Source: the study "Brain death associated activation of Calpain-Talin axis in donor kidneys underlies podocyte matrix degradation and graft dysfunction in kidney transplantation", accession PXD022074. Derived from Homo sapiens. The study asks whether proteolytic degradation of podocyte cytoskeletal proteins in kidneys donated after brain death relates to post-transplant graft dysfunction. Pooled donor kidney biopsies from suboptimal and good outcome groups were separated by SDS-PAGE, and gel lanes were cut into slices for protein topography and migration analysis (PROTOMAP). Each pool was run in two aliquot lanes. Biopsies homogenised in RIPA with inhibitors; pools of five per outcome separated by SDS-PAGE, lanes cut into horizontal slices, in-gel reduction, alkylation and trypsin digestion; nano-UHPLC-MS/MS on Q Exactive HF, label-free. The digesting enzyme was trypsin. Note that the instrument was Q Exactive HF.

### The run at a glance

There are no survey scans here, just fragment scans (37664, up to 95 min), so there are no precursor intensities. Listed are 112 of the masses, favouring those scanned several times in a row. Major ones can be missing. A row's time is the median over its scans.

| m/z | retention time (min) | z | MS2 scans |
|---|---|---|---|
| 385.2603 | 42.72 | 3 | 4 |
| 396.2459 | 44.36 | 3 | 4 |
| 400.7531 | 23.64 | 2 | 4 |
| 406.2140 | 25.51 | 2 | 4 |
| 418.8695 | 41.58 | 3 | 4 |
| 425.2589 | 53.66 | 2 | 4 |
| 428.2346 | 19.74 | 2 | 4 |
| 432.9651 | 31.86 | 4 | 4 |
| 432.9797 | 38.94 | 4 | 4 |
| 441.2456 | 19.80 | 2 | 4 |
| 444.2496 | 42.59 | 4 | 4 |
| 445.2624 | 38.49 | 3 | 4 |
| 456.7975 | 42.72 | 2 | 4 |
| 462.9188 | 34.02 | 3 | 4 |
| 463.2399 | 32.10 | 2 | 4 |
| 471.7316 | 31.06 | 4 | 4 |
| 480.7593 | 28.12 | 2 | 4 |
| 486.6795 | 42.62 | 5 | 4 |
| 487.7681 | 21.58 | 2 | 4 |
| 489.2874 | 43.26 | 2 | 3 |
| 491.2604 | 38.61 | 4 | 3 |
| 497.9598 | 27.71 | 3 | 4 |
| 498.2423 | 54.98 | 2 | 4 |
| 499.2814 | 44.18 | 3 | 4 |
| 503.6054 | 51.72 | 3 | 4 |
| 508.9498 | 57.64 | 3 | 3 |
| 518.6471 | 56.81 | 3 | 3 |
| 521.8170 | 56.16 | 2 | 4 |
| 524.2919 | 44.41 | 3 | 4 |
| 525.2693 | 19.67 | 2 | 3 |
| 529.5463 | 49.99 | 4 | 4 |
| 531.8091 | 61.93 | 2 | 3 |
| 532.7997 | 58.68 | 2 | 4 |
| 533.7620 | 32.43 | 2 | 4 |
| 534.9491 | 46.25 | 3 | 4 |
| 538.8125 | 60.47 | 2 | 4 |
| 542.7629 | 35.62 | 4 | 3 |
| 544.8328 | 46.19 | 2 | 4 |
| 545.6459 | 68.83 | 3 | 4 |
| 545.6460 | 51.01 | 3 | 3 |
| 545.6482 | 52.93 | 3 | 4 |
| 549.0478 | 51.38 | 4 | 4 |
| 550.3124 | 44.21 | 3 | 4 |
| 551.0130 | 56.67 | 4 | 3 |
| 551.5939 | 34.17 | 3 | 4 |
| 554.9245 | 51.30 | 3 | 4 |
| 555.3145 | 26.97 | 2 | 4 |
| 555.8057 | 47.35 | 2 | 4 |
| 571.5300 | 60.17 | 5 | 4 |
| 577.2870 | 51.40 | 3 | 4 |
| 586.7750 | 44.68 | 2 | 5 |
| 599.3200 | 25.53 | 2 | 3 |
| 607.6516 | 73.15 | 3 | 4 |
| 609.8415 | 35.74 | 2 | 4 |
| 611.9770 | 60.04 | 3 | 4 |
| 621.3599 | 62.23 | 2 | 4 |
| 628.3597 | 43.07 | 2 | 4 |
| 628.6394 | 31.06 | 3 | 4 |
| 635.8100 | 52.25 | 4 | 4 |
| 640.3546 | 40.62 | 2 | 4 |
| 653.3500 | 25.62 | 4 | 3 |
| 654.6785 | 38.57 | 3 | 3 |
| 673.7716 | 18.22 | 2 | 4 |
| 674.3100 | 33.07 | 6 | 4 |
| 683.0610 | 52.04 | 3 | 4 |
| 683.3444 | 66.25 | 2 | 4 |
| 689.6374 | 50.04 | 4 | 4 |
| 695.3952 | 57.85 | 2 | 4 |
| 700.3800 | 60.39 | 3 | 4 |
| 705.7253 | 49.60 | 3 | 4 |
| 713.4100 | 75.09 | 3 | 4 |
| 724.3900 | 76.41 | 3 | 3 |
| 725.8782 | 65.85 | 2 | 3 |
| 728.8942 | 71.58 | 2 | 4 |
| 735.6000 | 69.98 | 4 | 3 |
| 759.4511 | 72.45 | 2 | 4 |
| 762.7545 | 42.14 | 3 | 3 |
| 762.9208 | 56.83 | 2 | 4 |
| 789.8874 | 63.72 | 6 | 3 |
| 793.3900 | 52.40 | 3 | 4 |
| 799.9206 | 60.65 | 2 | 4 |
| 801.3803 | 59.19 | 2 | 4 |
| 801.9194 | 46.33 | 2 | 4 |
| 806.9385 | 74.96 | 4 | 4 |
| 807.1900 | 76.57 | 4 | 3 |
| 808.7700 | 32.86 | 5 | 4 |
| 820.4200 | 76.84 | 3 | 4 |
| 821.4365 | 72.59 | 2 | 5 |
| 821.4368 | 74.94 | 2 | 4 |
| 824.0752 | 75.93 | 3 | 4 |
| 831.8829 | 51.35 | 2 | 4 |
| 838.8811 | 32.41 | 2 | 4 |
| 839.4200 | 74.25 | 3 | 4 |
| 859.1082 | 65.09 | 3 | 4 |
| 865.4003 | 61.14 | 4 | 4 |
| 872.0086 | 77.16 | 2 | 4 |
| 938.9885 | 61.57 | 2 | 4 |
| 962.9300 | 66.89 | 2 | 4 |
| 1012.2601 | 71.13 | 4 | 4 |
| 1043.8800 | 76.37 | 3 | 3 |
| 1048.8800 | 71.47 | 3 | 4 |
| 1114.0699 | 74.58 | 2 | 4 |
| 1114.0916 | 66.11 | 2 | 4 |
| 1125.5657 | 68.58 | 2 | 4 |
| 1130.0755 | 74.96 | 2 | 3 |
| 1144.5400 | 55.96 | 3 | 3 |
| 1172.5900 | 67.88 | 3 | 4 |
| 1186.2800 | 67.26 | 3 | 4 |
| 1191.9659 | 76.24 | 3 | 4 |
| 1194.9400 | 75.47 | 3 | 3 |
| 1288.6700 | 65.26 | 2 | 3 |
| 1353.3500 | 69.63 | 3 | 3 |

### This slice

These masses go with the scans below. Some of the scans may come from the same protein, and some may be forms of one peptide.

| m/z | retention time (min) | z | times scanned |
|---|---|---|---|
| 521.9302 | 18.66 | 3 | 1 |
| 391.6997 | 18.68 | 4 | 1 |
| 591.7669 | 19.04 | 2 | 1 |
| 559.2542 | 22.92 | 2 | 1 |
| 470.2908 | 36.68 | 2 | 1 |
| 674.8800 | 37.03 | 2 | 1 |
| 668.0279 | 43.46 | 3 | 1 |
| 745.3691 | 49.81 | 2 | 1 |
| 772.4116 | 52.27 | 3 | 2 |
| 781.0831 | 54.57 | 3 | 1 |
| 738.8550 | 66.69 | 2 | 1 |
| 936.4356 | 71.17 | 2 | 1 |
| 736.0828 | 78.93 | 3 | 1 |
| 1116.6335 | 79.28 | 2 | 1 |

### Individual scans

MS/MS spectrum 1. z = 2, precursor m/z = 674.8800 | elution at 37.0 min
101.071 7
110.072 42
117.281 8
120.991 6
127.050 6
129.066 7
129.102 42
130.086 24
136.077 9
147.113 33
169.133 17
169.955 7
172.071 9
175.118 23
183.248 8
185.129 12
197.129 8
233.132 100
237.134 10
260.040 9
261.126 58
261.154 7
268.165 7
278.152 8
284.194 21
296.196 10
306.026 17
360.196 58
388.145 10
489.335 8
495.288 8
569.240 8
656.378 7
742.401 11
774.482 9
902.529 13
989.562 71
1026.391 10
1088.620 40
Sequence: M[Oxidation]LVSGAGDIKLTK, almost certain
Protein: T-complex protein 1 subunit zeta (CCT6A, P40227) (or a close relative)
Peaks accounted for: GA-CO internal (101.071) | GA internal (129.066) | y1-H2O (129.102) | y1-NH3 (130.086) | y1 (147.113) | b2-CH4SO (197.129) | a2 (233.132) | b2 (261.126) | b3-CH4SO (296.196) | b3 (360.196) | y4 (489.335) | y10 2+ (495.288) | y7 (774.482) | y9 (902.529) | y10 (989.562) | y11 (1088.620)

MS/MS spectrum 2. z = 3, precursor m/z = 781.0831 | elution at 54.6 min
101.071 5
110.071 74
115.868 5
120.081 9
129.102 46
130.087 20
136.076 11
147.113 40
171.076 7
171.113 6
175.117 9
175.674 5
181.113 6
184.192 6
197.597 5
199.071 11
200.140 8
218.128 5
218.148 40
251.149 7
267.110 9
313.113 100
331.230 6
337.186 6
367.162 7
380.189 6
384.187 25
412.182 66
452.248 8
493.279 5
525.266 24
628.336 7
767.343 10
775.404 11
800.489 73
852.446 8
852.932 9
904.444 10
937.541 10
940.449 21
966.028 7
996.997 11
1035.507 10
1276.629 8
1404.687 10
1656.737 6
Sequence: [Delta:H(2)C(2)]-DGNVLLHEMQIQHPTASLIAK, highly likely
Protein: T-complex protein 1 subunit zeta (CCT6A, P40227)
Peaks accounted for: imm Q (101.071) | imm H (110.071) | y1-H2O (129.102) | y1-NH3 (130.087) | y1 (147.113) | a2 (171.076) | b2 (199.071) | y2-H2O (200.140) | y2 (218.148) | LH internal (251.149) | HE internal (267.110) | b3 (313.113) | y3 (331.230) | LHE internal (380.189) | a4 (384.187) | b4 (412.182) | b5 (525.266) | b7 (775.404) | y8 (800.489) | y15 2+ (852.446) | b8 (904.444) | y9 (937.541) | b17-H2O 2+ (940.449) | b18-H2O 2+ (996.997) | b11 (1276.629) | b12 (1404.687)

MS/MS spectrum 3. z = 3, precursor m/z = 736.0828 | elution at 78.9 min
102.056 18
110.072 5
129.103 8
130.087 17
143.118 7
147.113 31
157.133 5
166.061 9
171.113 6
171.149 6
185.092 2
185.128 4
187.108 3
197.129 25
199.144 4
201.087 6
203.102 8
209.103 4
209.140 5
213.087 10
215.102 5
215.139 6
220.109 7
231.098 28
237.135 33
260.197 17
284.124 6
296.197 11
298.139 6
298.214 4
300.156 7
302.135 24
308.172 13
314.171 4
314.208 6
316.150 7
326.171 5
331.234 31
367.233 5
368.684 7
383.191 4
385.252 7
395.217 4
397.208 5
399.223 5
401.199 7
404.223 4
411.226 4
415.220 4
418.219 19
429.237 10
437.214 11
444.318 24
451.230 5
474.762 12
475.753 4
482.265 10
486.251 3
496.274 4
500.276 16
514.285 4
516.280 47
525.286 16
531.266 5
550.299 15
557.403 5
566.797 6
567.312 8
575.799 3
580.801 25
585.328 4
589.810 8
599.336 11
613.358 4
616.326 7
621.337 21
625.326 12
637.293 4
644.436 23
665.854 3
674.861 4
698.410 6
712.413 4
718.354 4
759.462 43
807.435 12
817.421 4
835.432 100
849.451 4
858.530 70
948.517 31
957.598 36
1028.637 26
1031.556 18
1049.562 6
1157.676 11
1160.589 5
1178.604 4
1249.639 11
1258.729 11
Sequence: VHAELADVLTEAVVDSILAIK, almost certain
Protein: T-complex protein 1 subunit zeta (CCT6A, P40227)
Peaks accounted for: imm E (102.056) | imm H (110.072) | y1-H2O (129.103) | y1-NH3 (130.087) | AV-CO internal (143.118) | y1 (147.113) | LA-CO internal (157.133) | AV internal (171.113) | VV-CO internal (171.149) | LA internal (185.128) | DV-CO internal (187.108) | LT-H2O internal (197.129) | VV internal (199.144) | AE internal (201.087) | TE-CO internal (203.102) | HA internal (209.103) | a2 (209.140) | TE-H2O internal (213.087) | DV internal (215.102) | LT internal (215.139) | TE internal (231.098) | b2 (237.135) | y2 (260.197) | TEA-H2O internal (284.124) | DSI-H2O internal (298.139) | ILA internal (298.214) | LAD internal (300.156) | TEA internal (302.135) | b3 (308.172) | AEL internal (314.171) | y3-NH3 (314.208) | DSI internal (316.150) | y3 (331.234) | b7 2+ (368.684) | LADV internal (399.223) | LTEA internal (415.220) | b8 2+ (418.219) | DVLT internal (429.237) | b4 (437.214) | y4 (444.318) | HAEL internal (451.230) | b9 2+ (474.762) | b10-H2O 2+ (516.280) | b10 2+ (525.286) | b5 (550.299) | y5 (557.403) | b11-H2O 2+ (580.801) | b11 2+ (589.810) | b12-H2O 2+ (616.326) | b6 (621.337) | b12 2+ (625.326) | y6 (644.436) | b13-H2O 2+ (665.854) | b13 2+ (674.861) | b7-H2O (718.354) | y7 (759.462) | a8 (807.435) | b8-H2O (817.421) | b8 (835.432) | y8 (858.530) | b9 (948.517) | y9 (957.598) | y10 (1028.637) | b10-H2O (1031.556) | b10 (1049.562) | y11 (1157.676) | b11-H2O (1160.589) | b11 (1178.604) | b12 (1249.639) | y12 (1258.729)

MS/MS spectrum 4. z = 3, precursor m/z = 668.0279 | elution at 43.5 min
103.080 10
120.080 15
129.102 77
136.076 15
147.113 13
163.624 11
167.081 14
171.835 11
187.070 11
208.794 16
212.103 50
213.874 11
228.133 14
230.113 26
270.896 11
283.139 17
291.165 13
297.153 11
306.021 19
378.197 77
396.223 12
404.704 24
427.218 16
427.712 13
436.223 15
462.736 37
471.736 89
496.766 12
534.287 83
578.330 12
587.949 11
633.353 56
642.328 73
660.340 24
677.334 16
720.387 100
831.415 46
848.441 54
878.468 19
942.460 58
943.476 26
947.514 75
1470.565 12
Sequence: EGVKVM[Oxidation]PNAIVQSVGVSSGK, almost certain
Protein: Apoptosis-inducing factor 1, mitochondrial (AIFM1, O95831)
Peaks accounted for: y1-H2O (129.102) | y1 (147.113) | b2 (187.070) | PN internal (212.103) | VQ internal (228.133) | PNA internal (283.139) | y3 (291.165) | y4 (378.197) | b4-H2O (396.223) | b8-H2O 2+ (427.218) | b8-NH3 2+ (427.712) | b8 2+ (436.223) | b9-H2O 2+ (462.736) | b9 2+ (471.736) | y6 (534.287) | y7 (633.353) | b6-H2O (642.328) | b6 (660.340) | y8 (720.387) | y9-NH3 (831.415) | y9 (848.441) | b9-CH4SO (878.468) | b9 (942.460) | y10 (947.514)

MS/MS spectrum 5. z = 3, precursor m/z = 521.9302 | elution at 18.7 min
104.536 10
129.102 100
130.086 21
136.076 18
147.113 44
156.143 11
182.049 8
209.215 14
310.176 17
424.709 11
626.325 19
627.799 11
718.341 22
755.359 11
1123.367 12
Sequence: KPREDEKDGQAYK, highly likely
Protein: Protein PALS2 (PALS2, Q9NZW5)
Peaks accounted for: y1-H2O (129.102) | y1-NH3 (130.086) | imm Y (136.076) | y1 (147.113) | y2 (310.176) | b5 (626.325) | b11 2+ (627.799) | y12 2+ (718.341) | b6 (755.359)

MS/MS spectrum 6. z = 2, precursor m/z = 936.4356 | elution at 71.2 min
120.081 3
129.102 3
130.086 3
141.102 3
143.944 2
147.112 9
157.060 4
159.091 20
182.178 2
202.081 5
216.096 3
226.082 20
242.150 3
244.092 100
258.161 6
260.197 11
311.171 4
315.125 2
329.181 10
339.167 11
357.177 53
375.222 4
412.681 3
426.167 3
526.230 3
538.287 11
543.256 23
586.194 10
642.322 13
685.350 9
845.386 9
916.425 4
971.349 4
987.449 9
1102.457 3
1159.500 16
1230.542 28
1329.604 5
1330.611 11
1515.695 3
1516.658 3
Sequence: [Acetyl]-SNIWVAGDAAC[Carbamidomethyl]FYDIK, highly likely
Protein: Apoptosis-inducing factor 1, mitochondrial (AIFM1, O95831)
Peaks accounted for: imm F (120.081) | y1-H2O (129.102) | y1-NH3 (130.086) | y1 (147.112) | imm W (159.091) | a2 (216.096) | b2-H2O (226.082) | b2 (244.092) | y2 (260.197) | a3 (329.181) | b3-H2O (339.167) | b3 (357.177) | y3 (375.222) | FYD internal (426.167) | b4-NH3 (526.230) | y4 (538.287) | b4 (543.256) | C[Carbamidomethyl]FYD internal (586.194) | b5 (642.322) | y5 (685.350) | y6 (845.386) | y7 (916.425) | y8 (987.449) | y10 (1159.500) | y11 (1230.542) | y12 (1329.604) | y13 (1515.695)

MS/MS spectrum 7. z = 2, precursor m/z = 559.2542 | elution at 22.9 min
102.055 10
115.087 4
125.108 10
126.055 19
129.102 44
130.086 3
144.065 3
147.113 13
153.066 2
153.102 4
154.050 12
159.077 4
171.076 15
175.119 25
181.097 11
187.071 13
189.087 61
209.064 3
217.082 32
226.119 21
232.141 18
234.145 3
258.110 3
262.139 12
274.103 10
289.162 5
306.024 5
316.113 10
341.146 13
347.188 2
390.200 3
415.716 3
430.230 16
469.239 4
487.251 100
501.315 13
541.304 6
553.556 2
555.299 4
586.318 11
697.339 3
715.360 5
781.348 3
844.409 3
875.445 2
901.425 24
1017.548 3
Sequence: SEGEEVPQDK, almost certain
Protein: Apoptosis-inducing factor 1, mitochondrial (AIFM1, O95831)
Peaks accounted for: imm E (102.055) | y1-H2O (129.102) | y1-NH3 (130.086) | y1 (147.113) | EG-CO internal (159.077) | EG internal (187.071) | a2 (189.087) | b2 (217.082) | PQ internal (226.119) | y2 (262.139) | b3 (274.103) | EGE internal (316.113) | PQD internal (341.146) | y3 (390.200) | y4-H2O (469.239) | y4 (487.251) | y5 (586.318) | y6 (715.360) | y7 (844.409) | y8 (901.425)

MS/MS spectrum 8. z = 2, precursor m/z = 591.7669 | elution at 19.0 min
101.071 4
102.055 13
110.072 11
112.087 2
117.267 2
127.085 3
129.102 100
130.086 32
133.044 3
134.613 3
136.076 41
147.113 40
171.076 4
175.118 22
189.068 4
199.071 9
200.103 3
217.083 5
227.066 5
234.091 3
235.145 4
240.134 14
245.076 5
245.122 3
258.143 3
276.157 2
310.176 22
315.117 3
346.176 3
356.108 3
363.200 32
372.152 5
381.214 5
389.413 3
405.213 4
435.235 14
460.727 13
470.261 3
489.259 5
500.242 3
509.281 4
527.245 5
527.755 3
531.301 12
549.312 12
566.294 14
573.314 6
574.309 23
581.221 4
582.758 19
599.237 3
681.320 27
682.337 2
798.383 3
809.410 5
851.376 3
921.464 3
Against scan 5, this peptide measures about 381.25 Da lighter. Shared peaks include scan 5's y1 and y2. Moved by the same mass: scan 5's b5 to 245.076 (b2 here).
Sequence: EDEKDGQAYK, almost certain
Protein: Protein PALS2 (PALS2, Q9NZW5)
Peaks accounted for: imm Q (101.071) | a1 (102.055) | y1-H2O (129.102) | y1-NH3 (130.086) | imm Y (136.076) | y1 (147.113) | QA internal (200.103) | a2 (217.083) | b2-H2O (227.066) | EK-H2O internal (240.134) | b2 (245.076) | EK internal (258.143) | y2 (310.176) | b3-H2O (356.108) | y3-H2O (363.200) | DGQA internal (372.152) | y3 (381.214) | y7 2+ (405.213) | y8-H2O 2+ (460.727) | y4 (509.281) | y9 2+ (527.245) | y5 (566.294) | prec-H2O 2+ (582.758) | b5-H2O (599.237) | y6 (681.320) | y7 (809.410)

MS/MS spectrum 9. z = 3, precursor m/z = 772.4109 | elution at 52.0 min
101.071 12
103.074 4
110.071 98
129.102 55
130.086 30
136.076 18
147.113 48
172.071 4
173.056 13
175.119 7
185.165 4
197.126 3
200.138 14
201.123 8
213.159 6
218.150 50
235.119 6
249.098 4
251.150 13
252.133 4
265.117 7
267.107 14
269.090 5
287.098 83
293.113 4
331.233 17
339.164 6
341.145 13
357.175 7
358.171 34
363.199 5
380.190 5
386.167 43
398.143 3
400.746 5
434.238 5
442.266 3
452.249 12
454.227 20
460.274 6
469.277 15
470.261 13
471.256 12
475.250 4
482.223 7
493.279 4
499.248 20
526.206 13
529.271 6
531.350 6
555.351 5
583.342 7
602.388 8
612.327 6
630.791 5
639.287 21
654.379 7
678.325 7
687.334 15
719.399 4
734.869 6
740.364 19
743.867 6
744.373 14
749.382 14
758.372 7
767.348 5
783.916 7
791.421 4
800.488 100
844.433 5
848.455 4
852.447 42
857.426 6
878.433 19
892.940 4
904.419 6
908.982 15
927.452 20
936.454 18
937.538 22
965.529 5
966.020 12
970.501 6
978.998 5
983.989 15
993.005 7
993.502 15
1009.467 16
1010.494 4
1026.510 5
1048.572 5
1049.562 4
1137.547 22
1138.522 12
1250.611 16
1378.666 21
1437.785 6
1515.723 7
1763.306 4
Against scan 2, this peptide measures about 26.02 Da lighter. The peaks in common include that scan's y1, y2, y3, y8, y9 and y15 2+. Shifted by that mass: scan 2's b2 to 173.056, b3 to 287.098, b4 to 386.167, b5 to 499.248, b7 to 749.382.
Sequence: DGNVLLHEMQIQHPTASLIAK, almost certain
Protein: T-complex protein 1 subunit zeta (CCT6A, P40227)
Peaks accounted for: imm Q (101.071) | imm H (110.071) | y1-H2O (129.102) | y1-NH3 (130.086) | y1 (147.113) | GN internal (172.071) | b2 (173.056) | VL-CO internal (185.165) | y2-H2O (200.138) | y2-NH3 (201.123) | VL internal (213.159) | y2 (218.150) | HP internal (235.119) | HE-H2O internal (249.098) | LH internal (251.150) | HE internal (267.107) | b3-H2O (269.090) | b3 (287.098) | y3 (331.233) | PTAS internal (357.175) | a4 (358.171) | LHE internal (380.190) | b4 (386.167) | y8 2+ (400.746) | y9-H2O 2+ (460.274) | y9 2+ (469.277) | PTASL internal (470.261) | a5 (471.256) | b5-NH3 (482.223) | LLHE internal (493.279) | b5 (499.248) | HEMQ internal (526.206) | y5 (531.350) | PTASLI internal (583.342) | y6 (602.388) | b6 (612.327) | y13 2+ (719.399) | b7 (749.382) | b13 2+ (758.372) | y14 2+ (783.916) | y8 (800.488) | y15 2+ (852.447) | b15 2+ (857.426) | b8 (878.433) | b16 2+ (892.940) | y16 2+ (908.982) | b17-H2O 2+ (927.452) | b17 2+ (936.454) | y9 (937.538) | y17 2+ (965.529) | b18-H2O 2+ (983.989) | b18 2+ (993.005) | b18 2+ isotope (993.502) | b9 (1009.467) | y10-NH3 (1048.572) | b10 (1137.547) | b11 (1250.611) | b12 (1378.666) | y13 (1437.785) | b13 (1515.723)

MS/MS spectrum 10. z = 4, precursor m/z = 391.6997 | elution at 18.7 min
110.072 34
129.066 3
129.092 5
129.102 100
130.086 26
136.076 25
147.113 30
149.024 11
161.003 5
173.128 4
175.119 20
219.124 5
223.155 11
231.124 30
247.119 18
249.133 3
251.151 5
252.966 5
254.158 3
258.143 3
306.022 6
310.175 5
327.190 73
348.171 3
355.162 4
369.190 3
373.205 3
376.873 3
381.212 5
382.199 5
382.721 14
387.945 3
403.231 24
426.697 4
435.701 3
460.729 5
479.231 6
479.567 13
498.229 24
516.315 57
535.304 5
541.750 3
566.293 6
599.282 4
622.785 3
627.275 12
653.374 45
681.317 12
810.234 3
Against scan 8, this peptide measures about 381.25 Da heavier. Shared peaks include that scan's y1, y2, y3, y5 and y6.
Sequence: KPREDEKDGQAYK, almost certain
Protein: Protein PALS2 (PALS2, Q9NZW5)
Peaks accounted for: y1-H2O (129.102) | y1-NH3 (130.086) | imm Y (136.076) | y1 (147.113) | y2 (310.175) | y3 (381.212) | y8-H2O 2+ (460.729) | y12 3+ (479.231) | y5 (566.293) | y6 (681.317)

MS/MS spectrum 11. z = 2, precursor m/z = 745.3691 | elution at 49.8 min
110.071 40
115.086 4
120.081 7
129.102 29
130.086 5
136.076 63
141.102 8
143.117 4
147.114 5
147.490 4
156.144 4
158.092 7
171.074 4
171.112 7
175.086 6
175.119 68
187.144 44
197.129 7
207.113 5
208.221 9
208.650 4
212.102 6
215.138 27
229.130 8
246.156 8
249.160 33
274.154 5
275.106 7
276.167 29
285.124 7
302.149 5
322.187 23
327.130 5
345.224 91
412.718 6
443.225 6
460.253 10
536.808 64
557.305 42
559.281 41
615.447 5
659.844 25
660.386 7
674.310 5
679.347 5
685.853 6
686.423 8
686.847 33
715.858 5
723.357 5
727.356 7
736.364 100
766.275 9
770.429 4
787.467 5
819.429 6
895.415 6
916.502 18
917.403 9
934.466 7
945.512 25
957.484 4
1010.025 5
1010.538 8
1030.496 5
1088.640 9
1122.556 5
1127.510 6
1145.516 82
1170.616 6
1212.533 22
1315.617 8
Sequence: [Acetyl]-EMDRETLIDVAR, about even
Protein: T-complex protein 1 subunit zeta (CCT6A, P40227), if the peptide is right
Peaks accounted for: VA-CO internal (143.117) | y1-NH3 (158.092) | VA internal (171.112) | y1 (175.119) | TL-CO internal (187.144) | TL-H2O internal (197.129) | TL internal (215.138) | y2-NH3 (229.130) | y2 (246.156) | a2 (275.106) | y3 (345.224) | y4-NH3 (443.225) | y4 (460.253) | y9 2+ (536.808) | y11 2+ (659.844) | y6 (686.423) | prec-H2O 2+ (736.364) | y7 (787.467) | y8 (916.502) | b7 (917.403) | b8 (1030.496) | b9-H2O (1127.510) | b9 (1145.516) | y10-NH3 (1170.616) | b11 (1315.617)

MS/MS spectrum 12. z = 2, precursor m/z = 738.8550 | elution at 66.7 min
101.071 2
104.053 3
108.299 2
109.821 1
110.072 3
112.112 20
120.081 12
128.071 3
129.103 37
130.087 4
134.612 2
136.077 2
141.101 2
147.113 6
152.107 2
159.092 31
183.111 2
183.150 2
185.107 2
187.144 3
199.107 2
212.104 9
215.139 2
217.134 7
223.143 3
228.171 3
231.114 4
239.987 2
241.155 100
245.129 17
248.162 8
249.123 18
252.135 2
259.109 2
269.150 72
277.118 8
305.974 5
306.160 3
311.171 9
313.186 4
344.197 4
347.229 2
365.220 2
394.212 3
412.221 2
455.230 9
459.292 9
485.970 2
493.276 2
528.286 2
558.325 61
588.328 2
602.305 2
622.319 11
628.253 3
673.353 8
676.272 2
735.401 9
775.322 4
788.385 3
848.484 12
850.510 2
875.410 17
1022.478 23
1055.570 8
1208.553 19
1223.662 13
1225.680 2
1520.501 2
Sequence: [Delta:H(2)C(2)]-ELWFSDDPNVTK, highly likely
Protein: Apoptosis-inducing factor 1, mitochondrial (AIFM1, O95831)
Peaks accounted for: imm F (120.081) | a1 (128.071) | y1-H2O (129.103) | y1-NH3 (130.087) | y1 (147.113) | imm W (159.092) | PN internal (212.104) | a2 (241.155) | y2 (248.162) | b2 (269.150) | PNV internal (311.171) | y3 (347.229) | PNVT internal (412.221) | b3 (455.230) | y5 (558.325) | b4 (602.305) | y6 (673.353) | y7 (788.385) | y8 (875.410) | y9 (1022.478) | y10 (1208.553)

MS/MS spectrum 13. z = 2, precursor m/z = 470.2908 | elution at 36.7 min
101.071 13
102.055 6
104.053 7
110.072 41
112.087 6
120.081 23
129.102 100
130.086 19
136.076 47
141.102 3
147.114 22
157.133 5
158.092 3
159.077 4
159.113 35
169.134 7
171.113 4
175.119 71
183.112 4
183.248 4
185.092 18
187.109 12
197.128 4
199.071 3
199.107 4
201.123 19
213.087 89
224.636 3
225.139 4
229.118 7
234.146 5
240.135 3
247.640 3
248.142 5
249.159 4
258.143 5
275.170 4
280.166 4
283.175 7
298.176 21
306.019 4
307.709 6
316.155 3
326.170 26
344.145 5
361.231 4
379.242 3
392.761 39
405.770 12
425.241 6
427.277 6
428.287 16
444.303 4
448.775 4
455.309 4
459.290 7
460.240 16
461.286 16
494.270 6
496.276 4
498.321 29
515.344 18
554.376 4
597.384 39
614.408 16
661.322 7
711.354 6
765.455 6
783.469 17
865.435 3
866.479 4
Sequence: [Delta:H(2)C(2)]-EGIVALRR, highly likely
Protein: T-complex protein 1 subunit zeta (CCT6A, P40227)
Peaks accounted for: imm E (102.055) | imm R-NH3 (112.087) | y1-NH3 (158.092) | GI internal (171.113) | y1 (175.119) | a2 (185.092) | b2 (213.087) | a3 (298.176) | y5 2+ (307.709) | b3 (326.170) | y7 2+ (392.761) | b4 (425.241) | y3-NH3 (427.277) | y3 (444.303) | prec-H2O 2+ (461.286) | b5 (496.276) | y4-NH3 (498.321) | y4 (515.344) | y5-NH3 (597.384) | y5 (614.408) | b7 (765.455)

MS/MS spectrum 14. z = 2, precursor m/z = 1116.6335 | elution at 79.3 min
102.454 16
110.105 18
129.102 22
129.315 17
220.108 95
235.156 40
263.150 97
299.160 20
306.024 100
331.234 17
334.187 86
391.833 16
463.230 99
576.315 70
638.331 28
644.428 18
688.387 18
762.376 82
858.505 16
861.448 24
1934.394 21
Sequence: [Delta:H(2)C(2)]-VHAELADVLTEAVVDSILAIK, about even
Protein: T-complex protein 1 subunit zeta (CCT6A, P40227), if the peptide is right
Peaks accounted for: y1-H2O (129.102) | a2 (235.156) | b2 (263.150) | y3 (331.234) | b3 (334.187) | b4 (463.230) | b5 (576.315) | b12 2+ (638.331) | y6 (644.428) | b7 (762.376) | b8 (861.448)

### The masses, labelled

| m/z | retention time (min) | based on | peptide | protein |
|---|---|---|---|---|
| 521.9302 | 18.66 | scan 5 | KPREDEKDGQAYK | PALS2 |
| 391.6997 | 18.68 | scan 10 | KPREDEKDGQAYK | PALS2 |
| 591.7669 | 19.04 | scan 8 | EDEKDGQAYK | PALS2 |
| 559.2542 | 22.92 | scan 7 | SEGEEVPQDK | AIFM1 |
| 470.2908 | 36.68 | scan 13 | [Delta:H(2)C(2)]-EGIVALRR | CCT6A |
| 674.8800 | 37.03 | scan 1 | M[Oxidation]LVSGAGDIKLTK | CCT6A (or a close relative) |
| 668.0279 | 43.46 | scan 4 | EGVKVM[Oxidation]PNAIVQSVGVSSGK | AIFM1 |
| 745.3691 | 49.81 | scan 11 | [Acetyl]-EMDRETLIDVAR (uncertain) | CCT6A, if the peptide is right |
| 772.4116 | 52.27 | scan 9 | DGNVLLHEMQIQHPTASLIAK | CCT6A |
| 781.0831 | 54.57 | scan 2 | [Delta:H(2)C(2)]-DGNVLLHEMQIQHPTASLIAK | CCT6A |
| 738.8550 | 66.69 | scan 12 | [Delta:H(2)C(2)]-ELWFSDDPNVTK | AIFM1 |
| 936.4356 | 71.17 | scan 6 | [Acetyl]-SNIWVAGDAAC[Carbamidomethyl]FYDIK | AIFM1 |
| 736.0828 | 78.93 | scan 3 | VHAELADVLTEAVVDSILAIK | CCT6A |
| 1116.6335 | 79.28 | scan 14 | [Delta:H(2)C(2)]-VHAELADVLTEAVVDSILAIK (only a guess) | CCT6A, if the peptide is right |

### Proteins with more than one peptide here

- Scans 1, 2, 3, 9 and 13: 4 peptides of T-complex protein 1 subunit zeta (CCT6A, P40227). These scans cover residues 46-79, 160-180 and 308-315 of its 531 residues. 1 of the peptides could also come from a close relative. Scans 11 and 14 may belong here too.
- Scans 4, 6, 7 and 12: 4 peptides of Apoptosis-inducing factor 1, mitochondrial (AIFM1, O95831). These scans cover residues 118-127, 178-189, 359-378 and 431-446 of its 613 residues.
- Scans 5, 8 and 10: 2 peptides of Protein PALS2 (PALS2, Q9NZW5). These scans cover residues 376-388 of its 540 residues.